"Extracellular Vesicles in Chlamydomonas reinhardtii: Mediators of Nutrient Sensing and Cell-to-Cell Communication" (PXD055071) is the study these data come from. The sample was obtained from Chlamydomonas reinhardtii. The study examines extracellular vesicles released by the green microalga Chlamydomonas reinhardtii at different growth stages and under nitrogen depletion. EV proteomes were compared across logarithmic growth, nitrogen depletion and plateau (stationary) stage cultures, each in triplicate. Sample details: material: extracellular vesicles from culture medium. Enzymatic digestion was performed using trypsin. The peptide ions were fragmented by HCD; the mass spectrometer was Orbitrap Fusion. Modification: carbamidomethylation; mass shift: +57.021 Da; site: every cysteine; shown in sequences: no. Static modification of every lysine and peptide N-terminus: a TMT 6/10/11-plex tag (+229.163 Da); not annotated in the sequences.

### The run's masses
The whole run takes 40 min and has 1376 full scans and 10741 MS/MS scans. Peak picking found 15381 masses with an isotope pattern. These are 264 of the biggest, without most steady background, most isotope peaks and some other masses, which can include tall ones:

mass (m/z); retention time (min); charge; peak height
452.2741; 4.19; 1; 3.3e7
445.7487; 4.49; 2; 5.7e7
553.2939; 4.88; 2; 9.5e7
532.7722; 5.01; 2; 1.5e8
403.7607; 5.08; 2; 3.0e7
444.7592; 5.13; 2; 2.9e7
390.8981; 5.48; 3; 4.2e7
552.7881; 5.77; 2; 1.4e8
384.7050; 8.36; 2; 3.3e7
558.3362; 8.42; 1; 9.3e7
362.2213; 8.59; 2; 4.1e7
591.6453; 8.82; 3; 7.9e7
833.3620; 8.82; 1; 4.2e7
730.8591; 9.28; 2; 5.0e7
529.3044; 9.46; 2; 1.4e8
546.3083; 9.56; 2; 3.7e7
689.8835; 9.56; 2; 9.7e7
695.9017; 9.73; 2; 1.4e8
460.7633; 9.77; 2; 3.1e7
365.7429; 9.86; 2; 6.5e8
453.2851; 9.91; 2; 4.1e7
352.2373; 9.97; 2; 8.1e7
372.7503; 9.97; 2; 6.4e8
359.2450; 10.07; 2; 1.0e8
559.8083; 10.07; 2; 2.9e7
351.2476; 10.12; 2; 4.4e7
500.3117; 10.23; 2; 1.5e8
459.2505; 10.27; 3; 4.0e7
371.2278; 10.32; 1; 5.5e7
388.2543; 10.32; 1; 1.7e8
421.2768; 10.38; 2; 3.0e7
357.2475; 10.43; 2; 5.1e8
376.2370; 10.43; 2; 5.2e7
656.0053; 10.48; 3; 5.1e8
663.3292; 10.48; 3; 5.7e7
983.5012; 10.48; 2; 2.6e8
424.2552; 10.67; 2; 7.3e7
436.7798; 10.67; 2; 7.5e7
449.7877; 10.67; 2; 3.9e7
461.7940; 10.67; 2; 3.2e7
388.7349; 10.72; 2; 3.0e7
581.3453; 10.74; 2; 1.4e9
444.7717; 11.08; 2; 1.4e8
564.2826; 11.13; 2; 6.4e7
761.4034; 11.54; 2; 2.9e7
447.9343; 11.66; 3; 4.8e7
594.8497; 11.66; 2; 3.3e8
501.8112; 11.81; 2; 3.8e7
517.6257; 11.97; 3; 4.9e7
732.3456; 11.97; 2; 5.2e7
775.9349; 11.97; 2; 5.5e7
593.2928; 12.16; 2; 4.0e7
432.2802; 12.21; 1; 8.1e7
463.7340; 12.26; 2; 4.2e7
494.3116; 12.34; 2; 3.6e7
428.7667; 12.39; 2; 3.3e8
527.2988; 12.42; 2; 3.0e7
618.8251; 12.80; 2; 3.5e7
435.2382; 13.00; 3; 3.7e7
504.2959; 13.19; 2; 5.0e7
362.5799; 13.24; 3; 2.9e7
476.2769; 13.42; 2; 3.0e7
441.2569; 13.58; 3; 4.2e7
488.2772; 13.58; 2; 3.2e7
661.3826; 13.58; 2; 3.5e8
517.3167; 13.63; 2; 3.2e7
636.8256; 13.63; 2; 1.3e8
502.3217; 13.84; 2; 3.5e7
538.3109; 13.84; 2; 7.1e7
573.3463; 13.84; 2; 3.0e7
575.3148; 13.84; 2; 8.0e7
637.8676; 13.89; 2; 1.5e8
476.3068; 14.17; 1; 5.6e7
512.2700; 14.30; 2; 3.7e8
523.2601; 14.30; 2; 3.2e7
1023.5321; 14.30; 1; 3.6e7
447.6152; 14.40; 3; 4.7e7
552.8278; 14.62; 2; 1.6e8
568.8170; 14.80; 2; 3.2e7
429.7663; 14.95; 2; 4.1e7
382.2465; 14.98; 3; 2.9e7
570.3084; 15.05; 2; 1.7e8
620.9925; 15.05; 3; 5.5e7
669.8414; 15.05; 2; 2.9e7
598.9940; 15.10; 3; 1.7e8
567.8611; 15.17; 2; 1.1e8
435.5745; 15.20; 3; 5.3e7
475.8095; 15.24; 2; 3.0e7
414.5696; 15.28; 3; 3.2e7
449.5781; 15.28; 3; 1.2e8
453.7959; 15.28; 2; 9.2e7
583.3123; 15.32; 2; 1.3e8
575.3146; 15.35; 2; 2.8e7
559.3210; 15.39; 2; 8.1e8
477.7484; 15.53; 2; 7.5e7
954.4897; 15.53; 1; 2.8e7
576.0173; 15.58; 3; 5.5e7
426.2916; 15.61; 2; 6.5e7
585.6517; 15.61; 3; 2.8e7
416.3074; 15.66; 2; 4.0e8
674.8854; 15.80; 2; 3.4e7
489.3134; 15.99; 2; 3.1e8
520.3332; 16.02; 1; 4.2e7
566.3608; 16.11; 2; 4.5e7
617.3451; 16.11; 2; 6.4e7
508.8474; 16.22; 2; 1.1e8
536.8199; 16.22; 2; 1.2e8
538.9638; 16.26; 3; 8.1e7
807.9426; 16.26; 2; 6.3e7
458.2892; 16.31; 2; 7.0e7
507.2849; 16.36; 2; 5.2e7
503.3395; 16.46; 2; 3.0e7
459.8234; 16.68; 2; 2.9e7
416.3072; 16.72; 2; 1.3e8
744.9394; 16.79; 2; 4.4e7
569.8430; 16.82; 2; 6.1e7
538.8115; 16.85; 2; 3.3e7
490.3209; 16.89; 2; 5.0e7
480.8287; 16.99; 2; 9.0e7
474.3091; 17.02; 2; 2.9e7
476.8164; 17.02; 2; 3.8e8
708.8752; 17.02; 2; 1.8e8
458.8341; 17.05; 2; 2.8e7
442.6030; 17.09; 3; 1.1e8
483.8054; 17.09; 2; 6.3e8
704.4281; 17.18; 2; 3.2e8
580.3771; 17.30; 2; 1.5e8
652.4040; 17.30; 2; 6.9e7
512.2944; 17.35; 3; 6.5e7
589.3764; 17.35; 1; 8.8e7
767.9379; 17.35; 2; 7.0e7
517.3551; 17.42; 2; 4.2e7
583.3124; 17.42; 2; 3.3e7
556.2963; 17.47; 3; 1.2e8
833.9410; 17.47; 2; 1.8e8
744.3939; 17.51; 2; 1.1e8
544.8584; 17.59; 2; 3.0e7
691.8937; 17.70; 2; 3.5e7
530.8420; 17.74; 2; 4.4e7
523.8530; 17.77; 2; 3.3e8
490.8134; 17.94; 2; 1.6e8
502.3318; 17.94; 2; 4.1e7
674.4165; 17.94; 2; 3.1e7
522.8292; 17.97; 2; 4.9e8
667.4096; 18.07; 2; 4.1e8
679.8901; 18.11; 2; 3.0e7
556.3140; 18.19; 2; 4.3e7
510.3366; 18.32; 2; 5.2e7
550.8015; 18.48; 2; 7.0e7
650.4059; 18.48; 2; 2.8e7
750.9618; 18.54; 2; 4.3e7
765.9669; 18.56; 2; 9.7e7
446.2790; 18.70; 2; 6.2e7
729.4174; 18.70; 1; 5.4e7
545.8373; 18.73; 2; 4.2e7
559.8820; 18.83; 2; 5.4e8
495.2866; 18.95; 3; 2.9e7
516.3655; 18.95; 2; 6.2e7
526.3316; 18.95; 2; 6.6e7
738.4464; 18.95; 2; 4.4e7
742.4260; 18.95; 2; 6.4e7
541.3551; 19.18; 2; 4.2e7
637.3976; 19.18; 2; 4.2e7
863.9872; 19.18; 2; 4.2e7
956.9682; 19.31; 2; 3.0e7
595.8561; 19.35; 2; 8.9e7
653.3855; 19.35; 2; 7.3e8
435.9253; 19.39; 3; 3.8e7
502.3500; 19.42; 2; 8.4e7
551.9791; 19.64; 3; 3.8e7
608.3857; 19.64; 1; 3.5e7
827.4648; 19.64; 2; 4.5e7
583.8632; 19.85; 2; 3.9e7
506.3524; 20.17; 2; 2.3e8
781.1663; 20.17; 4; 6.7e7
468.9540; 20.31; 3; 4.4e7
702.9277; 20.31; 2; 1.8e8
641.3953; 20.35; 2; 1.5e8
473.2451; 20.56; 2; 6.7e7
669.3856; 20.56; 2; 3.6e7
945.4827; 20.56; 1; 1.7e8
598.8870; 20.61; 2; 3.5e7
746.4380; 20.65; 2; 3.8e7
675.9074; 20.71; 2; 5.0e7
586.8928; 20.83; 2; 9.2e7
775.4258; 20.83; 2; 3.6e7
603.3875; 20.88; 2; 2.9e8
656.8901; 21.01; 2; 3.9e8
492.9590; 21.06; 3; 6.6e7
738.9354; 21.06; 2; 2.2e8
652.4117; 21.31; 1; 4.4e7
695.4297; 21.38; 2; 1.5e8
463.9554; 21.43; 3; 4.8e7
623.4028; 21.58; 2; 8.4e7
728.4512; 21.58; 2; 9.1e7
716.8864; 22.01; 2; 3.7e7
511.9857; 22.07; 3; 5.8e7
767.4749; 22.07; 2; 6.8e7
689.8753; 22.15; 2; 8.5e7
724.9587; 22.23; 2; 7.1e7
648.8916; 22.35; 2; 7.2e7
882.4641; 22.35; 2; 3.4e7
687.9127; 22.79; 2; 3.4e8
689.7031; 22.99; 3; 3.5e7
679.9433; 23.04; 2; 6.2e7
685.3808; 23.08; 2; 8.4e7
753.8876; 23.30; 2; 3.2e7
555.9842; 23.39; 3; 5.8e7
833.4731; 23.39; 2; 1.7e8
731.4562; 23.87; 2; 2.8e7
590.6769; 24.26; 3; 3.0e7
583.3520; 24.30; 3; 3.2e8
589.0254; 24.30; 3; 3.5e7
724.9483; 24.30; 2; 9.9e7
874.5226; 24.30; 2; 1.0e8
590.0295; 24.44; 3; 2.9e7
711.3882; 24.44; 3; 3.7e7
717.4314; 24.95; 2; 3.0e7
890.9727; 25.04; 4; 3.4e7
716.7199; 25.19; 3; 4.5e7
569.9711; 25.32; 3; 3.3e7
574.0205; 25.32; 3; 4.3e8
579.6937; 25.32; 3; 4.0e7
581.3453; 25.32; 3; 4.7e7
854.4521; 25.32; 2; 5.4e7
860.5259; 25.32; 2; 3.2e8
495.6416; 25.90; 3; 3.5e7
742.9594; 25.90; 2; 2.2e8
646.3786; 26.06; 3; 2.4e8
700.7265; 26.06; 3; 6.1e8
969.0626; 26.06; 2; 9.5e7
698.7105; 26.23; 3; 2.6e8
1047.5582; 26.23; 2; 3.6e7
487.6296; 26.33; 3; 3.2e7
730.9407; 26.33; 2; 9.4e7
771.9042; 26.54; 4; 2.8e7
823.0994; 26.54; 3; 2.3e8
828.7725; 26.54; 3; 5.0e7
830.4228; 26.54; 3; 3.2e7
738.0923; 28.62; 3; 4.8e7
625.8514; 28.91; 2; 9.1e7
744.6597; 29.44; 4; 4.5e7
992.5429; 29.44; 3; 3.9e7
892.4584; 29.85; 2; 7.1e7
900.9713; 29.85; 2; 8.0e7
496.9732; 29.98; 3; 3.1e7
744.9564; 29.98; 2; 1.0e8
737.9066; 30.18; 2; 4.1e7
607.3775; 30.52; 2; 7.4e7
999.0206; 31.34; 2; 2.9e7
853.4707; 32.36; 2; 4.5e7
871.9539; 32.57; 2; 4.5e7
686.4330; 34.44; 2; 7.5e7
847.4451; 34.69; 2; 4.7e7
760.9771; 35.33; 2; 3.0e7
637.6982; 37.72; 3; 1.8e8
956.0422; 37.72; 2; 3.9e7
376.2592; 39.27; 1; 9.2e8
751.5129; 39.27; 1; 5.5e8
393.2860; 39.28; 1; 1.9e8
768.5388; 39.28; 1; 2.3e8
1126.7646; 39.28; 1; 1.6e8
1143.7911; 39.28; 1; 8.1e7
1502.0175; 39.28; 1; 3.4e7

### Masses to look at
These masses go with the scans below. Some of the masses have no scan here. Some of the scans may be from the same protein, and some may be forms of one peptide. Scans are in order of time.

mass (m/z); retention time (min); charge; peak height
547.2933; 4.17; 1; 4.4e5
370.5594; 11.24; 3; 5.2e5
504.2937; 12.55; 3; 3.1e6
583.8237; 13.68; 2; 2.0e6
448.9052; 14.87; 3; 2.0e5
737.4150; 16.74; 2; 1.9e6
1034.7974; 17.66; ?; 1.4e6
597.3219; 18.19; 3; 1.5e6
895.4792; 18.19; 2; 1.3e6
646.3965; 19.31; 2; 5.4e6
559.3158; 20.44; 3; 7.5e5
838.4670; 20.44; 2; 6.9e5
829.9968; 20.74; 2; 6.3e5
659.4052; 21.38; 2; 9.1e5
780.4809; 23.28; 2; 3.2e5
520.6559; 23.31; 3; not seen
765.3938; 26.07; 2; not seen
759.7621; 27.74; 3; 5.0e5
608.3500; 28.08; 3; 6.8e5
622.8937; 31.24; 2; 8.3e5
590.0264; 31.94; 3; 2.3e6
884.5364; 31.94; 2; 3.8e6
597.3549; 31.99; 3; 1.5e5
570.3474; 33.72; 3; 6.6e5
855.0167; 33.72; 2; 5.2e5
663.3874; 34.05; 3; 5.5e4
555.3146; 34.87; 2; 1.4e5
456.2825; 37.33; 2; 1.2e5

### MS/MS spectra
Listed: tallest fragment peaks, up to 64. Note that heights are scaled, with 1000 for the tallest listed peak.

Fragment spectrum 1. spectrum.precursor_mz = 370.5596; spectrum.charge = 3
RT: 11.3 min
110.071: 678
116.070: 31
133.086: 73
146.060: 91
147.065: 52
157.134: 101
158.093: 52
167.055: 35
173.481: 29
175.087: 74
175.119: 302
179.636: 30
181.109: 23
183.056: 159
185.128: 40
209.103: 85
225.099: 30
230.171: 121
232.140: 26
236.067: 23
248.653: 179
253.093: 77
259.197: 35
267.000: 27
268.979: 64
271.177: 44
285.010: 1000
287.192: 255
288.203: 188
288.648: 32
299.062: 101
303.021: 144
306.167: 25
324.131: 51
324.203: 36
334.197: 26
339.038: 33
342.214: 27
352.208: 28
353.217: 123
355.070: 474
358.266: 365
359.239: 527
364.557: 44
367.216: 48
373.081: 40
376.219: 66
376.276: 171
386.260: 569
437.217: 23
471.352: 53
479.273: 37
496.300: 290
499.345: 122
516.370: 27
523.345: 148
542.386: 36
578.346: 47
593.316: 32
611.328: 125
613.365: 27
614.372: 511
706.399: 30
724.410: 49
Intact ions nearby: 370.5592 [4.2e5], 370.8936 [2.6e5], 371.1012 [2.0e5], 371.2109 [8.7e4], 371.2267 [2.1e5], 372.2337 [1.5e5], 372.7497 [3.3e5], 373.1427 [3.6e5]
Assignment: GVIDHAIR
Conf.: almost certain
What each peak is: 110.071 [imm(H)] | 157.134 [int. AI-CO] | 158.093 [y1-NH3+] | 175.119 [y1+] | 181.109 [int. HA-CO] | 185.128 [int. AI] | 209.103 [int. HA] | 225.099 [int. DH-CO] | 230.171 [cleaved tag] | 248.653 [y4++] | 253.093 [int. DH] | 259.197 [a1+] | 271.177 [y2-NH3+] | 287.192 [b1+] | 288.203 [y2+] | 306.167 [y5++] | 324.131 [int. DHA] | 342.214 [y3-NH3+] | 358.266 [a2+] | 359.239 [y3+] | 364.557 [p-H2O+++] | 367.216 [b5-H2O++] | 376.219 [b5++] | 386.260 [b2+] | 437.217 [int. IDHA] | 471.352 [a3+] | 479.273 [y4-NH3+] | 496.300 [y4+] | 499.345 [b3+] | 593.316 [y5-H2O+] | 611.328 [y5+] | 614.372 [b4+] | 706.399 [y6-H2O+] | 724.410 [y6+]

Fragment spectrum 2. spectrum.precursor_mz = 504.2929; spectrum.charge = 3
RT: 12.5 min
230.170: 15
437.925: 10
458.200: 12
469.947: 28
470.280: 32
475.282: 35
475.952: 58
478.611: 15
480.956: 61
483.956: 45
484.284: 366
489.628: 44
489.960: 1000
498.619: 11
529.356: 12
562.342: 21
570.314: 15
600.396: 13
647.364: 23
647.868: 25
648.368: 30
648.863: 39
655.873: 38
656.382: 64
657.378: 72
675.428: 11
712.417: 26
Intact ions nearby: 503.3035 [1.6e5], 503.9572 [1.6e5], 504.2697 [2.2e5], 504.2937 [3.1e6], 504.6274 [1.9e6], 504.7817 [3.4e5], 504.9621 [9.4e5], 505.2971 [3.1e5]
Assignment: LGGAQTVHETIR
Conf.: less likely
What each peak is: 230.170 [cleaved tag] | 498.619 [p-NH3+++] | 656.382 [b5+]

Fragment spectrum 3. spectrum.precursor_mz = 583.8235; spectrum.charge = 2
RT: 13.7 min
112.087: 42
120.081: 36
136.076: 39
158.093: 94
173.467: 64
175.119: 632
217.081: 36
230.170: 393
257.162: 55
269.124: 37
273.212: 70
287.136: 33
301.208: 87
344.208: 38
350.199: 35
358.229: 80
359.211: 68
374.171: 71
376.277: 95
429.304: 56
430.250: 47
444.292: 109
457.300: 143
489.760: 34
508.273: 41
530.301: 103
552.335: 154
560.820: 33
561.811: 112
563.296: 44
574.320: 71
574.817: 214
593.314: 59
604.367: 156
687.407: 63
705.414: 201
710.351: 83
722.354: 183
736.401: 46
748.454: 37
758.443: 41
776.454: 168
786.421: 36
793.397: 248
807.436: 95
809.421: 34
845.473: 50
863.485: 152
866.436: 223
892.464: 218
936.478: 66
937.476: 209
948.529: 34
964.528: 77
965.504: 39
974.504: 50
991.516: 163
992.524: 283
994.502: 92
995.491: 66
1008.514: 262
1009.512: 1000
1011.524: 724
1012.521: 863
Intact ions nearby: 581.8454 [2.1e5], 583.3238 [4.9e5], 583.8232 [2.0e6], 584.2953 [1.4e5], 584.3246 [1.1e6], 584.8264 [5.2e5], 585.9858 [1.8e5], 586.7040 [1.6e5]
Assignment: AGVFTASER
Conf.: almost certain
What each peak is: 112.087 [imm(R-NH3)] | 120.081 [imm(F)] | 158.093 [y1-NH3+] | 175.119 [y1+] | 230.170 [cleaved tag] | 273.212 [a1+] | 287.136 [y2-NH3+] | 301.208 [b1+] | 358.229 [b2+] | 374.171 [y3-NH3+] | 429.304 [a3+] | 457.300 [b3+] | 574.817 [p-H2O++] | 604.367 [b4+] | 687.407 [b5-H2O+] | 705.414 [b5+] | 710.351 [y6+] | 748.454 [a6+] | 758.443 [b6-H2O+] | 776.454 [b6+] | 809.421 [y7+] | 845.473 [b7-H2O+] | 863.485 [b7+] | 866.436 [y8+] | 964.528 [a8+] | 974.504 [b8-H2O+] | 992.524 [b8+]

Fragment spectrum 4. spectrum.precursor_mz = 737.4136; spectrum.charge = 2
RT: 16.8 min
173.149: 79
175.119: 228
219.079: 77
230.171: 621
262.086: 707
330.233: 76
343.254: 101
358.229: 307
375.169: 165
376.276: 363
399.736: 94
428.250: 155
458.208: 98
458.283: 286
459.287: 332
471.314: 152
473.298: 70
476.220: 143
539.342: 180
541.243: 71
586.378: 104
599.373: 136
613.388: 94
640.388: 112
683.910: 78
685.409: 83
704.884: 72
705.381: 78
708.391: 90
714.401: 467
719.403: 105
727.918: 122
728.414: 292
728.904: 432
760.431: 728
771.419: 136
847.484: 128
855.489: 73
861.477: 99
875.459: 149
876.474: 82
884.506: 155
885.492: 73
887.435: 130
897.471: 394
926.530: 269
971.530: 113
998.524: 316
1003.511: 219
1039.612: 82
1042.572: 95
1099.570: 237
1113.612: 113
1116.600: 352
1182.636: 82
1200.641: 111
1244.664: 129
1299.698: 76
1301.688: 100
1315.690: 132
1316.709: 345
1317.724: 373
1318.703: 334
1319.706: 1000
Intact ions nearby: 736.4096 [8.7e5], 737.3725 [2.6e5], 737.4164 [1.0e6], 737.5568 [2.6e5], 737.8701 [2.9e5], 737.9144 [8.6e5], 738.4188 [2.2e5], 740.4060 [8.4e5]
Assignment: QLQDGLSAASVR
Conf.: almost certain
What each peak is: 175.119 [y1+] | 230.171 [cleaved tag] | 330.233 [a1+] | 358.229 [b1+] | 471.314 [b2+] | 599.373 [b3+] | 714.401 [b4+] | 728.414 [p-H2O++] | 728.904 [p-NH3++] | 760.431 [y8+] | 771.419 [b5+] | 875.459 [y9+] | 884.506 [b6+] | 971.530 [b7+] | 1003.511 [y10+] | 1042.572 [b8+] | 1099.570 [y11-NH3+] | 1113.612 [b9+] | 1116.600 [y11+] | 1182.636 [b10-H2O+] | 1200.641 [b10+] | 1299.698 [b11+]

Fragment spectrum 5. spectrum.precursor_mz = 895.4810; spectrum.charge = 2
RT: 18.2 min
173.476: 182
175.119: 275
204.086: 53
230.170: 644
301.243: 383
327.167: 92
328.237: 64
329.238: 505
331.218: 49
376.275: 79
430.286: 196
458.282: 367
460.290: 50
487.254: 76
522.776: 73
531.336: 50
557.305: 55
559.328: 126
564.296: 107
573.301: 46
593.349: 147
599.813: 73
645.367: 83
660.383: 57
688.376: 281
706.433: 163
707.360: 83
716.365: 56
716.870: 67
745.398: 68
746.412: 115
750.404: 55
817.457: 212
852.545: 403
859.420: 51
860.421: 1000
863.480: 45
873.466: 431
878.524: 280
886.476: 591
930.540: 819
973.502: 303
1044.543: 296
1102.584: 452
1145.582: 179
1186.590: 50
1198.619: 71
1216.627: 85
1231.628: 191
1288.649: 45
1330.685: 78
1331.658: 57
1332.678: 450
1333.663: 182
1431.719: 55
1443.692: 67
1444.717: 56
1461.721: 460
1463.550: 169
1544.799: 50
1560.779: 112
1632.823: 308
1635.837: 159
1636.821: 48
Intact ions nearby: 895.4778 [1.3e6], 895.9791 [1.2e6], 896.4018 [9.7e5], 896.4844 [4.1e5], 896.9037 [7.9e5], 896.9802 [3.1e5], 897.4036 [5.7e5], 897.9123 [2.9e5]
Assignment: VETEGDIATANTLAR
Conf.: almost certain
What each peak is: 175.119 [y1+] | 230.170 [cleaved tag] | 301.243 [a1+] | 329.238 [b1+] | 430.286 [a2+] | 458.282 [b2+] | 460.290 [y4+] | 531.336 [a3+] | 557.305 [y5-NH3+] | 559.328 [b3+] | 645.367 [y6+] | 688.376 [b4+] | 745.398 [b5+] | 746.412 [y7+] | 817.457 [y8+] | 860.421 [b6+] | 886.476 [p-H2O++] | 930.540 [y9+] | 973.502 [b7+] | 1044.543 [b8+] | 1102.584 [y11+] | 1145.582 [b9+] | 1198.619 [b10-H2O+] | 1216.627 [b10+] | 1231.628 [y12+] | 1330.685 [b11+] | 1332.678 [y13+] | 1431.719 [b12+] | 1443.692 [y14-H2O+] | 1444.717 [y14-NH3+] | 1461.721 [y14+] | 1544.799 [b13+]

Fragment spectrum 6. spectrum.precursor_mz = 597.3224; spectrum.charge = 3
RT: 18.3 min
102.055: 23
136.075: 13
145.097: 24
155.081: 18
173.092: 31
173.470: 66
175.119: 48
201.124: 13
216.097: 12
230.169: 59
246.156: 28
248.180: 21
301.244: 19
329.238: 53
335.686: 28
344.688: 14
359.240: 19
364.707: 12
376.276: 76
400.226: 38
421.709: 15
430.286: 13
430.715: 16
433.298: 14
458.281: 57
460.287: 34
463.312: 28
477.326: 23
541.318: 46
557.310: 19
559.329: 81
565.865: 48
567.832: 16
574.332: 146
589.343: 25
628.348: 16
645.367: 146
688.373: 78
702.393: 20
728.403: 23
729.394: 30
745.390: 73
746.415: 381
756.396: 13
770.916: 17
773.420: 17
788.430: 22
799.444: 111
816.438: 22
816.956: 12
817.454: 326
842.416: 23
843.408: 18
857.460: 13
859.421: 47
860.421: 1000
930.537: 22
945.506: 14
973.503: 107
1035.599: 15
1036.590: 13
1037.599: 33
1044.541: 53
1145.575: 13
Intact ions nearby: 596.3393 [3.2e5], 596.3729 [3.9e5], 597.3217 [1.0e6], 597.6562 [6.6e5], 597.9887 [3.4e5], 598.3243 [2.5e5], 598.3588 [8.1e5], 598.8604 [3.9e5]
Same neutral mass as scan 5, in a different charge state and at about the same time. Recurring here: that scan's b7+, b8+, y1+, y4+, y6+, y7+, y8+ and y9+.
Assignment: VETEGDIATANTLAR
Conf.: almost certain
What each peak is: 102.055 [imm(E)] | 145.097 [int. AT-CO] | 155.081 [int. AT-H2O] | 173.092 [int. AT] | 175.119 [y1+] | 216.097 [int. NT] | 230.169 [cleaved tag] | 246.156 [y2+] | 301.244 [a1+] | 329.238 [b1+] | 359.240 [y3+] | 364.707 [y7-H2O++] | 400.226 [y8-H2O++] | 430.286 [a2+] | 458.281 [b2+] | 460.287 [y4+] | 541.318 [b3-H2O+] | 559.329 [b3+] | 574.332 [y5+] | 645.367 [y6+] | 688.373 [b4+] | 728.403 [y7-H2O+] | 729.394 [y7-NH3+] | 745.390 [b5+] | 746.415 [y7+] | 799.444 [y8-H2O+] | 817.454 [y8+] | 842.416 [b6-H2O+] | 860.421 [b6+] | 930.537 [y9+] | 945.506 [a7+] | 973.503 [b7+] | 1044.541 [b8+]

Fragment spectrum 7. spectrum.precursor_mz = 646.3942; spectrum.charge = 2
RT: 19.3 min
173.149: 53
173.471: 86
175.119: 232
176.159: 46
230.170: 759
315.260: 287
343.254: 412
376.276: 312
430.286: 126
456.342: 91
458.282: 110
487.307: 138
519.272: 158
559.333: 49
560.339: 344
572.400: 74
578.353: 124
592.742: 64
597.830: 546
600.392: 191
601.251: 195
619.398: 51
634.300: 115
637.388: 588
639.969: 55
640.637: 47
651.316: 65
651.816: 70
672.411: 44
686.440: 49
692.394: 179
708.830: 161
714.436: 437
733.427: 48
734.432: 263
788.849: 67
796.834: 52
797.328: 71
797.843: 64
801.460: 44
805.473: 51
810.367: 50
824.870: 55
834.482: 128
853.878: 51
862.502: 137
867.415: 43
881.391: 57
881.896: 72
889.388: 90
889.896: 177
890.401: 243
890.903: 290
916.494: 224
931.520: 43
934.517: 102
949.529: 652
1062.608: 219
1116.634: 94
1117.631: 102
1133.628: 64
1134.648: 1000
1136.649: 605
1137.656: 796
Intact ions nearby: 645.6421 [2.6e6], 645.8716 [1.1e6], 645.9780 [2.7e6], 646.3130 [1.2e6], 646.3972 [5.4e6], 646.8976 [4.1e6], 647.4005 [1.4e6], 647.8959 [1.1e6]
Assignment: LGSARSDK
Conf.: about even
What each peak is: 230.170 [cleaved tag] | 315.260 [a1+] | 343.254 [b1+] | 376.276 [y1+] | 487.307 [b3+] | 637.388 [p-H2O++] | 734.432 [y4+] | 805.473 [y5+] | 916.494 [b7+] | 931.520 [y7-H2O+] | 949.529 [y7+]

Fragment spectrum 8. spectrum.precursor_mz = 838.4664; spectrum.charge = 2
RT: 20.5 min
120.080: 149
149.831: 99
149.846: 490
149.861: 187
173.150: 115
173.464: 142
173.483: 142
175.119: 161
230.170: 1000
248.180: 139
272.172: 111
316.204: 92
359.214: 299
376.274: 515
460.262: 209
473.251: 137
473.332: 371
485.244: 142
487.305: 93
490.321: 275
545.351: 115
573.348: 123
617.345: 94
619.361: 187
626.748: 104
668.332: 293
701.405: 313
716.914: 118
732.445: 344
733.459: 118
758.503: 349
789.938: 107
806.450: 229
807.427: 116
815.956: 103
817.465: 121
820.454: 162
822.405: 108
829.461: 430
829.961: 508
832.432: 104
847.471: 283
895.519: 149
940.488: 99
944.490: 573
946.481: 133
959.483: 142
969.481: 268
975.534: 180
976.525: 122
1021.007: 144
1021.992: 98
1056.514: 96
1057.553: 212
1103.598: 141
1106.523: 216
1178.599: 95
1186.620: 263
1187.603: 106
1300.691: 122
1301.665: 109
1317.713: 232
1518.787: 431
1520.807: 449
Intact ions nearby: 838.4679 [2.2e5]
Assignment: ETLQQDLENK
Conf.: almost certain
What each peak is: 230.170 [cleaved tag] | 359.214 [b1+] | 376.274 [y1+] | 460.262 [b2+] | 490.321 [y2+] | 545.351 [a3+] | 573.348 [b3+] | 619.361 [y3+] | 701.405 [b4+] | 732.445 [y4+] | 829.461 [b5+] | 829.961 [p-NH3++] | 847.471 [y5+] | 944.490 [b6+] | 975.534 [y6+] | 1103.598 [y7+] | 1186.620 [b8+] | 1300.691 [y9-NH3+] | 1317.713 [y9+]

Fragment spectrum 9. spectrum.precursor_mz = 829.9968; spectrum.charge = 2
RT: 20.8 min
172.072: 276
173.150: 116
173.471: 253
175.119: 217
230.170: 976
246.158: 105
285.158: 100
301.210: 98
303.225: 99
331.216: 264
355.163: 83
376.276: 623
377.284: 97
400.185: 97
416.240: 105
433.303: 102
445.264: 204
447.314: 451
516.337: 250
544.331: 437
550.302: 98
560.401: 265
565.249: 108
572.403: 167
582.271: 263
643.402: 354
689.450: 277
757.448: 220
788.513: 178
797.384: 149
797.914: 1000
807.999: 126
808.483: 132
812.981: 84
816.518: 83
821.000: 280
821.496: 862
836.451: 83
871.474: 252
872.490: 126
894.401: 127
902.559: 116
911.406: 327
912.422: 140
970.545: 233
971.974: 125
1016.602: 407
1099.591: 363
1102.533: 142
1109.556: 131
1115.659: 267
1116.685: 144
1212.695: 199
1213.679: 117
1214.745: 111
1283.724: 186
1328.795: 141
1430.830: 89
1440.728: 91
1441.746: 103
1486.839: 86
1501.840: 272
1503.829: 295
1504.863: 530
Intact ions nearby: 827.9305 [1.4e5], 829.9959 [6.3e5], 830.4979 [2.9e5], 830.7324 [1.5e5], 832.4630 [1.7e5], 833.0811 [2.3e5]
Assignment: TNVVNNVEIAK
Conf.: almost certain
What each peak is: 230.170 [cleaved tag] | 303.225 [a1+] | 331.216 [b1+] | 376.276 [y1+] | 445.264 [b2+] | 447.314 [y2+] | 516.337 [a3+] | 544.331 [b3+] | 560.401 [y3+] | 643.402 [b4+] | 689.450 [y4+] | 757.448 [b5+] | 788.513 [y5+] | 821.000 [p-H2O++] | 821.496 [p-NH3++] | 871.474 [b6+] | 902.559 [y6+] | 970.545 [b7+] | 1016.602 [y7+] | 1099.591 [b8+] | 1115.659 [y8+] | 1212.695 [b9+] | 1214.745 [y9+] | 1283.724 [b10+] | 1328.795 [y10+]

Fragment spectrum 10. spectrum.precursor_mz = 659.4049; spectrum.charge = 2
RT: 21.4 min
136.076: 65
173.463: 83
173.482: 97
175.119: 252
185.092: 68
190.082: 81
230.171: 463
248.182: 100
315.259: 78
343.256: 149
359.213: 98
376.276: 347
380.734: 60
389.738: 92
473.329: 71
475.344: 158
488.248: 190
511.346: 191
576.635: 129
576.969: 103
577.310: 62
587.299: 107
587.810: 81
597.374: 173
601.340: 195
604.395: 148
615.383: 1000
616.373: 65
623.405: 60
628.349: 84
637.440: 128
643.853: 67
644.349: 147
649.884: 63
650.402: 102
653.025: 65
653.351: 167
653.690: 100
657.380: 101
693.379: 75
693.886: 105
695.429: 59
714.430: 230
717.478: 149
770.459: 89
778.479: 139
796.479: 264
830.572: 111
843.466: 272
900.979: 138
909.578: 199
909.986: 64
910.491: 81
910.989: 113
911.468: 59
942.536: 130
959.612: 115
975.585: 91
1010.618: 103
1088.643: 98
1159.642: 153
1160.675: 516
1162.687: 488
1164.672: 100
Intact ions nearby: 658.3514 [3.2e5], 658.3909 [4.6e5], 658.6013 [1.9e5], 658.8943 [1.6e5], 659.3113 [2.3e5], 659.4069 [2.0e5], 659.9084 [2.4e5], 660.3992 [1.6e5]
Assignment: EEIIEVK
Conf.: almost certain
What each peak is: 230.171 [cleaved tag] | 359.213 [b1+] | 376.276 [y1+] | 475.344 [y2+] | 488.248 [b2+] | 601.340 [b3+] | 604.395 [y3+] | 650.402 [p-H2O++] | 714.430 [b4+] | 717.478 [y4+] | 843.466 [b5+] | 942.536 [b6+] | 959.612 [y6+]

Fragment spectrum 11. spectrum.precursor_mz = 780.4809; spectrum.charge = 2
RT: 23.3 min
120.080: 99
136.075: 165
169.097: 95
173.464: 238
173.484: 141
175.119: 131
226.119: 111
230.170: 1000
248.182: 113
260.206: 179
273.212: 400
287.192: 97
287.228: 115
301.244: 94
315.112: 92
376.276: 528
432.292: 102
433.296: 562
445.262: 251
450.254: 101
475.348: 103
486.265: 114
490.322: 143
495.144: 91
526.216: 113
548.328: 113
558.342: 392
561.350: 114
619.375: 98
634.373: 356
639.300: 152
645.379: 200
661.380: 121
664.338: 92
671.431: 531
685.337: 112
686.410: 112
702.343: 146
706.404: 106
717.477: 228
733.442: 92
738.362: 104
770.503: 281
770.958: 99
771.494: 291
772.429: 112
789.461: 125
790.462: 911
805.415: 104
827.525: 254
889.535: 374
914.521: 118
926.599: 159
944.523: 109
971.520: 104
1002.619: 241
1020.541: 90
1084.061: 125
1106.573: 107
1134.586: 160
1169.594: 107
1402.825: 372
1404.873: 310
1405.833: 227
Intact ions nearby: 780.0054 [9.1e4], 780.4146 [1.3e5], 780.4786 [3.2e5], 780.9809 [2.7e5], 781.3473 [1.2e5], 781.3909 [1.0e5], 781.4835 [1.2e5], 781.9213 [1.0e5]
Assignment: GSALLVGVGGSGK
Conf.: almost certain
What each peak is: 230.170 [cleaved tag] | 287.192 [b1+] | 376.276 [y1+] | 433.296 [y2+] | 445.262 [b3+] | 558.342 [b4+] | 634.373 [y5+] | 671.431 [b5+] | 733.442 [y6+] | 770.503 [b6+] | 790.462 [y7+] | 827.525 [b7+] | 889.535 [y8+] | 926.599 [b8+] | 1002.619 [y9+]

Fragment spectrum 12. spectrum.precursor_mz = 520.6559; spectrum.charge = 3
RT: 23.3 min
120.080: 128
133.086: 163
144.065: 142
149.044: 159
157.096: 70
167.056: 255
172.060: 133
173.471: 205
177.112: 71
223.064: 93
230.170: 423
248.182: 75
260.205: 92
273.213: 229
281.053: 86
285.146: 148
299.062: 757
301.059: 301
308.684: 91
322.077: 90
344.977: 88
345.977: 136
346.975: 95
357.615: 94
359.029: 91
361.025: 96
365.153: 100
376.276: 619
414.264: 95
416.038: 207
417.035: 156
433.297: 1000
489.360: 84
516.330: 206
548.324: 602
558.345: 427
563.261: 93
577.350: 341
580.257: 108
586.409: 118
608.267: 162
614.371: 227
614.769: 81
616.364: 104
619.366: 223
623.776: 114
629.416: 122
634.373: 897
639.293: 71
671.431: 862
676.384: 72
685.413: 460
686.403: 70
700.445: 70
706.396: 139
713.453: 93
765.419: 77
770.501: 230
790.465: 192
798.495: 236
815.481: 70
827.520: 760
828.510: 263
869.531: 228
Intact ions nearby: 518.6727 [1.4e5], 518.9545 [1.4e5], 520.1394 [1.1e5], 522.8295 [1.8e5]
Same neutral mass as scan 11, at another charge and at about the same time. Recurring here: that scan's b4+, b5+, b6+, b7+, y1+, y2+, y5+ and y7+.
Assignment: GSALLVGVGGSGK
Conf.: almost certain
What each peak is: 230.170 [cleaved tag] | 308.684 [y5-H2O++] | 376.276 [y1+] | 433.297 [y2+] | 558.345 [b4+] | 577.350 [y4+] | 616.364 [y5-H2O+] | 634.373 [y5+] | 671.431 [b5+] | 770.501 [b6+] | 790.465 [y7+] | 827.520 [b7+]

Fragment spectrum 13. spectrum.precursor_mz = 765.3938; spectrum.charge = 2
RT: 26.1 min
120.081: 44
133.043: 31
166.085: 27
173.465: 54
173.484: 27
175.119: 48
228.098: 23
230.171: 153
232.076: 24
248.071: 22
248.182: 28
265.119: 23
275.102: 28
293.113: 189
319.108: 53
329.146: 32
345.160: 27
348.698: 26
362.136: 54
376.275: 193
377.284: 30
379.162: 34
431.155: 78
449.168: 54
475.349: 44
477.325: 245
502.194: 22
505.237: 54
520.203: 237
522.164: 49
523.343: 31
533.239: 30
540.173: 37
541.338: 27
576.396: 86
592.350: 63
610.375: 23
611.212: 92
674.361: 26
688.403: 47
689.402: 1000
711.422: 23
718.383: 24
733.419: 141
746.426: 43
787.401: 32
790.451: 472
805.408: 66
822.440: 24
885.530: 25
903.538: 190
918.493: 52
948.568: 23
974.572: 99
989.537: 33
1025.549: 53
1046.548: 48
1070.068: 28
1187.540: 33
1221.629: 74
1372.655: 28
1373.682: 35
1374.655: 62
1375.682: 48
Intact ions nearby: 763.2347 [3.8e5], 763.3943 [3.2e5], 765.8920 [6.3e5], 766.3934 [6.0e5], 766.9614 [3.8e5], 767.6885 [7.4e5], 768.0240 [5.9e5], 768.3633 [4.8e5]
Assignment: LGYLSFDSNER
Conf.: highly likely
What each peak is: 120.081 [imm(F)] | 175.119 [y1+] | 230.171 [cleaved tag] | 505.237 [y4+] | 1025.549 [b7+] | 1187.540 [y10+]

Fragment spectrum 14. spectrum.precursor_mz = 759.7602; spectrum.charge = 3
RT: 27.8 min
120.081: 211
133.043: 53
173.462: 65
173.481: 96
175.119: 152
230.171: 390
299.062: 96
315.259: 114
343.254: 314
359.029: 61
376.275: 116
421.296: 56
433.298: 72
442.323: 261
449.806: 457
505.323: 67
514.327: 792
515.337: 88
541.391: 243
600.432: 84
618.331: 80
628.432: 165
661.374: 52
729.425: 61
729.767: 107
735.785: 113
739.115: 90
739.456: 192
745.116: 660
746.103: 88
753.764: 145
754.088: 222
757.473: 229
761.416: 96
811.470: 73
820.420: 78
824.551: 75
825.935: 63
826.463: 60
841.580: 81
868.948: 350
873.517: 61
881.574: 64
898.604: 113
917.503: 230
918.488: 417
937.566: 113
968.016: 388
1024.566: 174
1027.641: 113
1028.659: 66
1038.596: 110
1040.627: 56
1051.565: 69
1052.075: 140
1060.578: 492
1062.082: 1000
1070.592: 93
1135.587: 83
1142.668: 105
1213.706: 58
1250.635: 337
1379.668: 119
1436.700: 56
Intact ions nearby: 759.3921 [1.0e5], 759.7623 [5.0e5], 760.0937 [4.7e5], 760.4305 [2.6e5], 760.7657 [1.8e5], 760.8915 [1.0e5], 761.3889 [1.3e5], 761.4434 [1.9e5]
Assignment: LVVSECFADEGPVLKR
Conf.: almost certain
What each peak is: 120.081 [imm(F)] | 133.043 [imm(C(cam))] | 175.119 [y1+] | 230.171 [cleaved tag] | 315.259 [a1+] | 343.254 [b1+] | 421.296 [y5++] | 442.323 [b2+] | 449.806 [y6++] | 505.323 [y7-H2O++] | 514.327 [y7++] | 541.391 [b3+] | 600.432 [a4+] | 628.432 [b4+] | 739.456 [b5-H2O+] | 753.764 [p-H2O+++] | 754.088 [p-NH3+++] | 757.473 [b5+] | 824.551 [y5-NH3+] | 841.580 [y5+] | 868.948 [y13++] | 881.574 [y6-NH3+] | 898.604 [y6+] | 917.503 [b6+] | 918.488 [y14++] | 968.016 [y15++] | 1027.641 [y7+] | 1052.075 [b15++] | 1135.587 [b8+] | 1142.668 [y8+] | 1213.706 [y9+] | 1250.635 [b9+] | 1379.668 [b10+] | 1436.700 [b11+]

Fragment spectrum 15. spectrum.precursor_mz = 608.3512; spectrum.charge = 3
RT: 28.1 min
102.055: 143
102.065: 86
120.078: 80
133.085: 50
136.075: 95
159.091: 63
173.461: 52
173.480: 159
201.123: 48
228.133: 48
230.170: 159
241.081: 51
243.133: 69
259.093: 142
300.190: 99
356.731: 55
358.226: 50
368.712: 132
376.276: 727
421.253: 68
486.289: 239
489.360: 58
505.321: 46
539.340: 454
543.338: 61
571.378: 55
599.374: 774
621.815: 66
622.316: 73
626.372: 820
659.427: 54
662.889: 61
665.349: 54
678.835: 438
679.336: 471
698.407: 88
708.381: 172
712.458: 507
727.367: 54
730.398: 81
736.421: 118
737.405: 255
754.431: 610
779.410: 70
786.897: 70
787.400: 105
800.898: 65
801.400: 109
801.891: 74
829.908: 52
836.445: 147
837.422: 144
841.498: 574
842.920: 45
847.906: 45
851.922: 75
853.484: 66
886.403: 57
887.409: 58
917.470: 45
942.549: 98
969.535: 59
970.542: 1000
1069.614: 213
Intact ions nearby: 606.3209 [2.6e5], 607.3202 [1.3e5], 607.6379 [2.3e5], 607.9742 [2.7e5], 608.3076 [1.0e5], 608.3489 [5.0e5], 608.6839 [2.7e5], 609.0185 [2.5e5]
Assignment: QQLLEEVQSYK
Conf.: almost certain
What each peak is: 102.055 [imm(E)] | 136.075 [imm(Y)] | 228.133 [int. VQ] | 230.170 [cleaved tag] | 241.081 [int. EE-H2O] | 243.133 [int. LE] | 259.093 [int. EE] | 358.226 [b1+] | 368.712 [y4-H2O++] | 376.276 [y1+] | 486.289 [b2+] | 539.340 [y2+] | 571.378 [a3+] | 599.374 [b3+] | 626.372 [y3+] | 712.458 [b4+] | 736.421 [y4-H2O+] | 737.405 [y4-NH3+] | 754.431 [y4+] | 841.498 [b5+] | 942.549 [a6+] | 970.542 [b6+] | 1069.614 [b7+]

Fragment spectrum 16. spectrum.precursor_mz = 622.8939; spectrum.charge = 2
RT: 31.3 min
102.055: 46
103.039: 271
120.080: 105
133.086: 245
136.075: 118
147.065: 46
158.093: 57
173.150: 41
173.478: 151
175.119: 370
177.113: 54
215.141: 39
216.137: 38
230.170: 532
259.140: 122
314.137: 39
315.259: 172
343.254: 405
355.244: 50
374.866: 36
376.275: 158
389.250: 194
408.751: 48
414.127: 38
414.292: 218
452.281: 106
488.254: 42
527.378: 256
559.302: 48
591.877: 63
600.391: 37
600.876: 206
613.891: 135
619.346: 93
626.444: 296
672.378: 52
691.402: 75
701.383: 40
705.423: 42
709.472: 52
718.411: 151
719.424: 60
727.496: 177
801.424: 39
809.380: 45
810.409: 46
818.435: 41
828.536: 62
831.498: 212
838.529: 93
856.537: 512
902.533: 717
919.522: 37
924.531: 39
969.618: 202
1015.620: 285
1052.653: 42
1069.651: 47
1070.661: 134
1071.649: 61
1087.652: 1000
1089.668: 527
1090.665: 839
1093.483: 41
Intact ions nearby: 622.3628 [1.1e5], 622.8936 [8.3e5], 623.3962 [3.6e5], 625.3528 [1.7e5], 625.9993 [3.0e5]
Assignment: LALVTELTR
Conf.: almost certain
What each peak is: 102.055 [imm(E)] | 158.093 [y1-NH3+] | 175.119 [y1+] | 215.141 [int. LT] | 230.170 [cleaved tag] | 259.140 [y2-NH3+] | 315.259 [a1+] | 343.254 [b1+] | 389.250 [y3+] | 414.292 [b2+] | 527.378 [b3+] | 613.891 [p-H2O++] | 619.346 [y5+] | 626.444 [b4+] | 701.383 [y6-NH3+] | 709.472 [b5-H2O+] | 718.411 [y6+] | 727.496 [b5+] | 828.536 [a6+] | 831.498 [y7+] | 838.529 [b6-H2O+] | 856.537 [b6+] | 902.533 [y8+] | 969.618 [b7+] | 1052.653 [b8-H2O+] | 1070.661 [b8+]

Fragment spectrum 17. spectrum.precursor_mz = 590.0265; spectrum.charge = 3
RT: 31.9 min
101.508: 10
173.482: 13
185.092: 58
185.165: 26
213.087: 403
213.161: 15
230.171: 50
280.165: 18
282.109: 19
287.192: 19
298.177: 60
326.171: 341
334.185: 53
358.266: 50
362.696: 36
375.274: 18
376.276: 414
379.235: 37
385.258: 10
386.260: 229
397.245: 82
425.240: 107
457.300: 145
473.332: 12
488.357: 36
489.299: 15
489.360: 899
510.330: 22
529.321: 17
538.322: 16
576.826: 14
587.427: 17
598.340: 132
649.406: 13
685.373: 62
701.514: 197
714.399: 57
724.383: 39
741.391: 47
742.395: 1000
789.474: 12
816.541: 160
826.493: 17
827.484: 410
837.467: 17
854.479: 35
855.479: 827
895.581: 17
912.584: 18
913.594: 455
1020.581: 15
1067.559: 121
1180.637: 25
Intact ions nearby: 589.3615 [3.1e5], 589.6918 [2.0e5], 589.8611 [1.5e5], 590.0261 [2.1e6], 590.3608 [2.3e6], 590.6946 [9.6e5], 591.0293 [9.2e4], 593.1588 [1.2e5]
Assignment: GVPDSGIPDLVLK
Conf.: almost certain
What each peak is: 185.092 [int. PD-CO] | 185.165 [int. LV-CO] | 213.087 [int. PD] | 213.161 [int. LV] | 230.171 [cleaved tag] | 287.192 [b1+] | 326.171 [int. IPD] | 358.266 [a2+] | 376.276 [y1+] | 386.260 [b2+] | 425.240 [int. PDLV] | 457.300 [y6++] | 489.360 [y2+] | 538.322 [int. PDLVL] | 598.340 [b4+] | 685.373 [b5+] | 701.514 [y4+] | 714.399 [a6+] | 724.383 [b6-H2O+] | 742.395 [b6+] | 816.541 [y5+] | 827.484 [a7+] | 837.467 [b7-H2O+] | 855.479 [b7+] | 895.581 [y6-H2O+] | 913.594 [y6+] | 1067.559 [b9+] | 1180.637 [b10+]

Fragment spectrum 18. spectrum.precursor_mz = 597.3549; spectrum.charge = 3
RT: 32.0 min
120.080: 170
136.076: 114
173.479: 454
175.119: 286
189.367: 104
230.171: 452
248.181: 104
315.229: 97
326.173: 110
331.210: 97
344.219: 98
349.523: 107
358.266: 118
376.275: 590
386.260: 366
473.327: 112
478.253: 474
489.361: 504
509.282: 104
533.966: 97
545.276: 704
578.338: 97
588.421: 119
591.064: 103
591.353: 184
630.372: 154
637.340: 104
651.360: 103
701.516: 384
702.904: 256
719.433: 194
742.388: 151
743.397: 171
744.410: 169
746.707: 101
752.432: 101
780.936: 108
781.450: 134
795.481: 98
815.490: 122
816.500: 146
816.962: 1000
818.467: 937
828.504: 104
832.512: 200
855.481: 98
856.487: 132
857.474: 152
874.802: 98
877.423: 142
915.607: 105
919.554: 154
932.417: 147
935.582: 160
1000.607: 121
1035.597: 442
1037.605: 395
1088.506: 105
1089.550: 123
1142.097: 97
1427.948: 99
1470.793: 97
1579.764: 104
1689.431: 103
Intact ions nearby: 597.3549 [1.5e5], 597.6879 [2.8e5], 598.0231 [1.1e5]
Against scan 17, the neutral mass is about 21.99 Da heavier. Recurring here: scan 17's b2+, b6+, b7+, y1+, y2+ and y4+. Moved by the same mass: that scan's b9+ to 1089.550, y6+ to 935.582.
Assignment: GVPDSGIPDLVLK with a sodium ion in place of a proton (+21.982 Da) (unlocalised)
Conf.: highly likely
What each peak is: 230.171 [cleaved tag] | 358.266 [a2+] | 376.275 [y1+] | 386.260 [b2+] | 489.361 [y2+] | 588.421 [y3+] | 591.353 [p-H2O+++] | 701.516 [y4+] | 702.904 [y11++] | 742.388 [b6+] | 752.432 [y12++] | 855.481 [b7+] | 935.582 [y6+] | 1089.550 [b9+]

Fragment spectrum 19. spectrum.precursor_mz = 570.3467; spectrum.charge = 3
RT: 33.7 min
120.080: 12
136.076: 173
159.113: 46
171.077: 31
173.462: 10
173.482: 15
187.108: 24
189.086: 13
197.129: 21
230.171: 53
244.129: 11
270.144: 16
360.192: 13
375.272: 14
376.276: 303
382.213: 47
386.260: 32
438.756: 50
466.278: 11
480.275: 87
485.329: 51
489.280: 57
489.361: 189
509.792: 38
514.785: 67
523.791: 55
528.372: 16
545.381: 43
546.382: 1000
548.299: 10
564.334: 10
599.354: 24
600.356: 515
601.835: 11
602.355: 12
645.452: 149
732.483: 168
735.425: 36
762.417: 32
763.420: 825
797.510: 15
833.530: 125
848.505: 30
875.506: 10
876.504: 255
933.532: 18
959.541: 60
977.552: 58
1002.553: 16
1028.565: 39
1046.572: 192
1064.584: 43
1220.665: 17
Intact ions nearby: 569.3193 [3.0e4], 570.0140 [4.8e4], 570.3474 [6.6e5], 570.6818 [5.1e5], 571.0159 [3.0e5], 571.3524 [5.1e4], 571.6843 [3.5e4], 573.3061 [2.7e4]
Assignment: GVVDYLTSVGLK
Conf.: almost certain
What each peak is: 136.076 [imm(Y)] | 159.113 [int. SV-CO] | 171.077 [int. TS-H2O] | 187.108 [int. SV] | 189.086 [int. TS] | 230.171 [cleaved tag] | 244.129 [int. SVG] | 376.276 [y1+] | 386.260 [b2+] | 485.329 [b3+] | 489.361 [y2+] | 528.372 [y3-H2O+] | 546.382 [y3+] | 600.356 [b4+] | 645.452 [y4+] | 732.483 [y5+] | 735.425 [a5+] | 763.420 [b5+] | 833.530 [y6+] | 848.505 [a6+] | 876.504 [b6+] | 959.541 [b7-H2O+] | 977.552 [b7+] | 1046.572 [b8-H2O+] | 1064.584 [b8+] | 1220.665 [b10+]

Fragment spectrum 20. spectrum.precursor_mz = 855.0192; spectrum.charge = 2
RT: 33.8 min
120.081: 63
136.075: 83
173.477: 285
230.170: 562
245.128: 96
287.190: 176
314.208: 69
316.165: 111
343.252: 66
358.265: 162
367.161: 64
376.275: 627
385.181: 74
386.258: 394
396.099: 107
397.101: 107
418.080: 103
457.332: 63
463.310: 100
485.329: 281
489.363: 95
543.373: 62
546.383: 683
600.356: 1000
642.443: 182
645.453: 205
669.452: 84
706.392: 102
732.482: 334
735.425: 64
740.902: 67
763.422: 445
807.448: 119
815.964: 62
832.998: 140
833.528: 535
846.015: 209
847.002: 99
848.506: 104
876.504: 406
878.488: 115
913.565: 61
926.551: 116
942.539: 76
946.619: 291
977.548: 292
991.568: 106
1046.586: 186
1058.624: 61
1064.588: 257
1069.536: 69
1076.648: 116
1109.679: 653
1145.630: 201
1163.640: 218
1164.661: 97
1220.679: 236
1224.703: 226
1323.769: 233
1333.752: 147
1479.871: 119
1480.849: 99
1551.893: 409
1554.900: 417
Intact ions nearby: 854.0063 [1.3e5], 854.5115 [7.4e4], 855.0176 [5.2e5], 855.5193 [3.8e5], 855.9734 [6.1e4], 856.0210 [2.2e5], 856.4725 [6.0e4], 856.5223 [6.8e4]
Same neutral mass as scan 19, at another charge and at about the same time. The peaks in common include that scan's b8+, b10+, y1+, y2+, y3+, y4+, y5+ and y6+.
Assignment: GVVDYLTSVGLK
Conf.: almost certain
What each peak is: 136.075 [imm(Y)] | 230.170 [cleaved tag] | 287.190 [b1+] | 358.265 [a2+] | 376.275 [y1+] | 386.258 [b2+] | 457.332 [a3+] | 485.329 [b3+] | 489.363 [y2+] | 546.383 [y3+] | 600.356 [b4+] | 645.453 [y4+] | 732.482 [y5+] | 735.425 [a5+] | 763.422 [b5+] | 833.528 [y6+] | 846.015 [p-H2O++] | 848.506 [a6+] | 876.504 [b6+] | 946.619 [y7+] | 977.548 [b7+] | 1046.586 [b8-H2O+] | 1064.588 [b8+] | 1109.679 [y8+] | 1145.630 [b9-H2O+] | 1163.640 [b9+] | 1220.679 [b10+] | 1224.703 [y9+] | 1323.769 [y10+] | 1333.752 [b11+]

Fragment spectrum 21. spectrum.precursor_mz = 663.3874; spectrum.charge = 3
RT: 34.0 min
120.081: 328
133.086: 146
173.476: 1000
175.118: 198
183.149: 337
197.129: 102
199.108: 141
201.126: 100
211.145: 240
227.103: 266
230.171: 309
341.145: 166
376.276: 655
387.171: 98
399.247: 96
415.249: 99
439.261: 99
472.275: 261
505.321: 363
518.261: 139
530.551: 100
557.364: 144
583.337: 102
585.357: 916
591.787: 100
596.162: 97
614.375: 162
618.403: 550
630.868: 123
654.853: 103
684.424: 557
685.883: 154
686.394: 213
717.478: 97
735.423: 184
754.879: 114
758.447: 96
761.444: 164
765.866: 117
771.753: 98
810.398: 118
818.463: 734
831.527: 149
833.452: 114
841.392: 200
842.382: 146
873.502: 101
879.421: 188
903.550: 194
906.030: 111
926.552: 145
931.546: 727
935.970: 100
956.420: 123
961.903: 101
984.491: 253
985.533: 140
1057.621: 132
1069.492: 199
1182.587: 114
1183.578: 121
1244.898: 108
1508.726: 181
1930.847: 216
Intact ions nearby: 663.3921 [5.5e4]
Assignment: LAEAFGLPENVIEK
Conf.: almost certain
What each peak is: 120.081 [imm(F)] | 230.171 [cleaved tag] | 341.145 [int. PEN] | 376.276 [y1+] | 472.275 [y6-NH3++] | 505.321 [y2+] | 614.375 [b4+] | 618.403 [y3+] | 717.478 [y4+] | 761.444 [b5+] | 818.463 [b6+] | 831.527 [y5+] | 903.550 [a7+] | 931.546 [b7+] | 1057.621 [y7+]

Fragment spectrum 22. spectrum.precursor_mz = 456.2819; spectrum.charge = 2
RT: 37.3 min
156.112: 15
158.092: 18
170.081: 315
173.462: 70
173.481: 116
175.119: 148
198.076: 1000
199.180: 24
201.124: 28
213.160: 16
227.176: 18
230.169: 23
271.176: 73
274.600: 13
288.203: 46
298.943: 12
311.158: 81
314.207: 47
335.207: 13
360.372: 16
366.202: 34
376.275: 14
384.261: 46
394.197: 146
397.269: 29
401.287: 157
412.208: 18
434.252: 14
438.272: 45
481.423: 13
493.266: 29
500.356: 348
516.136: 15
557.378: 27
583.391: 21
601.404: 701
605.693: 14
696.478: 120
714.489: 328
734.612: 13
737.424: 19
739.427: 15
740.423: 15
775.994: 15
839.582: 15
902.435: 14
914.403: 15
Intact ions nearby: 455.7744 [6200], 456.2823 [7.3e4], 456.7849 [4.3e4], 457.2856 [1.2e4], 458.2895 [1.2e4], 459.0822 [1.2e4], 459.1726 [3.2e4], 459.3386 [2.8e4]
Assignment: unassigned

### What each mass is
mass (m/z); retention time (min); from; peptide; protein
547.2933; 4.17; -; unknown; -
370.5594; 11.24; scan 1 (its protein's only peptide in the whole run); GVIDHAIR; Right handed beta helix domain-containing protein (A0A2K3DCU8) (rests on one peptide)
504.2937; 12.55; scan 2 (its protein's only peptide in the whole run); LGGAQTVHETIR (only a guess); Coatomer subunit alpha (A0A2K3CZA0), if the peptide is right (rests on one peptide)
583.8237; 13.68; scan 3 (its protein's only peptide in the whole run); AGVFTASER; Uncharacterized protein (A0A2K3D154) (rests on one peptide)
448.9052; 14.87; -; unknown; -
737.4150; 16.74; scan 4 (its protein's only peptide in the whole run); QLQDGLSAASVR; Putative sphingomylinase (Q0ZAI8) (rests on one peptide)
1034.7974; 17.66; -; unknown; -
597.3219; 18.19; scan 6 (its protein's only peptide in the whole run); VETEGDIATANTLAR; ribose-phosphate diphosphokinase (A0A2K3DD97) (rests on one peptide)
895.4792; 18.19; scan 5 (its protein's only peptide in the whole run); VETEGDIATANTLAR; ribose-phosphate diphosphokinase (A0A2K3DD97) (rests on one peptide)
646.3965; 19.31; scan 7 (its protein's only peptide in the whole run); LGSARSDK (only a guess); CPC1, if the peptide is right (rests on one peptide)
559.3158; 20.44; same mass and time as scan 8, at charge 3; ETLQQDLENK; ODA2
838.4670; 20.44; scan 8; ETLQQDLENK; ODA2
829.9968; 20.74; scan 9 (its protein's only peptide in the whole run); TNVVNNVEIAK; EIF5Bbp (rests on one peptide)
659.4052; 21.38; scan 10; EEIIEVK; ODA2
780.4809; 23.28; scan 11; GSALLVGVGGSGK; a variant or close relative of ODA2
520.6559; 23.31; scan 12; GSALLVGVGGSGK; a variant or close relative of ODA2
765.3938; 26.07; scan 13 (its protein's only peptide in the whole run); LGYLSFDSNER; Centrosomal protein of 104 kDa (A0A2K3D9W0) (rests on one peptide)
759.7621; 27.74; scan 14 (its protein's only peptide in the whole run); LVVSECFADEGPVLKR; ERY2 (rests on one peptide)
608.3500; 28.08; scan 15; QQLLEEVQSYK; ODA2
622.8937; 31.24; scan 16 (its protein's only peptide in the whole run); LALVTELTR; GB1/RHD3-type G domain-containing protein (A0A2K3CVD6) (rests on one peptide)
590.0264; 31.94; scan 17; GVPDSGIPDLVLK; Uncharacterized protein (A8J9F6)
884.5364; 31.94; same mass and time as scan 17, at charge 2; GVPDSGIPDLVLK; Uncharacterized protein (A8J9F6)
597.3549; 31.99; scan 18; GVPDSGIPDLVLK + a sodium ion in place of a proton (+21.982 Da) (site open); Uncharacterized protein (A8J9F6)
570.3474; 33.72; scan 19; GVVDYLTSVGLK; Uncharacterized protein (A8J9F6)
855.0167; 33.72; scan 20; GVVDYLTSVGLK; Uncharacterized protein (A8J9F6)
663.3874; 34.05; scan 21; LAEAFGLPENVIEK; ODA2
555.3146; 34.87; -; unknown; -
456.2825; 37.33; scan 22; unknown; -

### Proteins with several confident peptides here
- Scans 8, 10, 11, 12, 15 and 21: 5 peptides of Dynein gamma chain, flagellar outer arm (ODA2, Q39575) or of its close relatives.
- Scans 17, 18, 19 and 20: 2 peptides of Uncharacterized protein (CHLRE_16g651550v5, A8J9F6). These scans cover residues 114-125 and 159-171 of its 234 residues.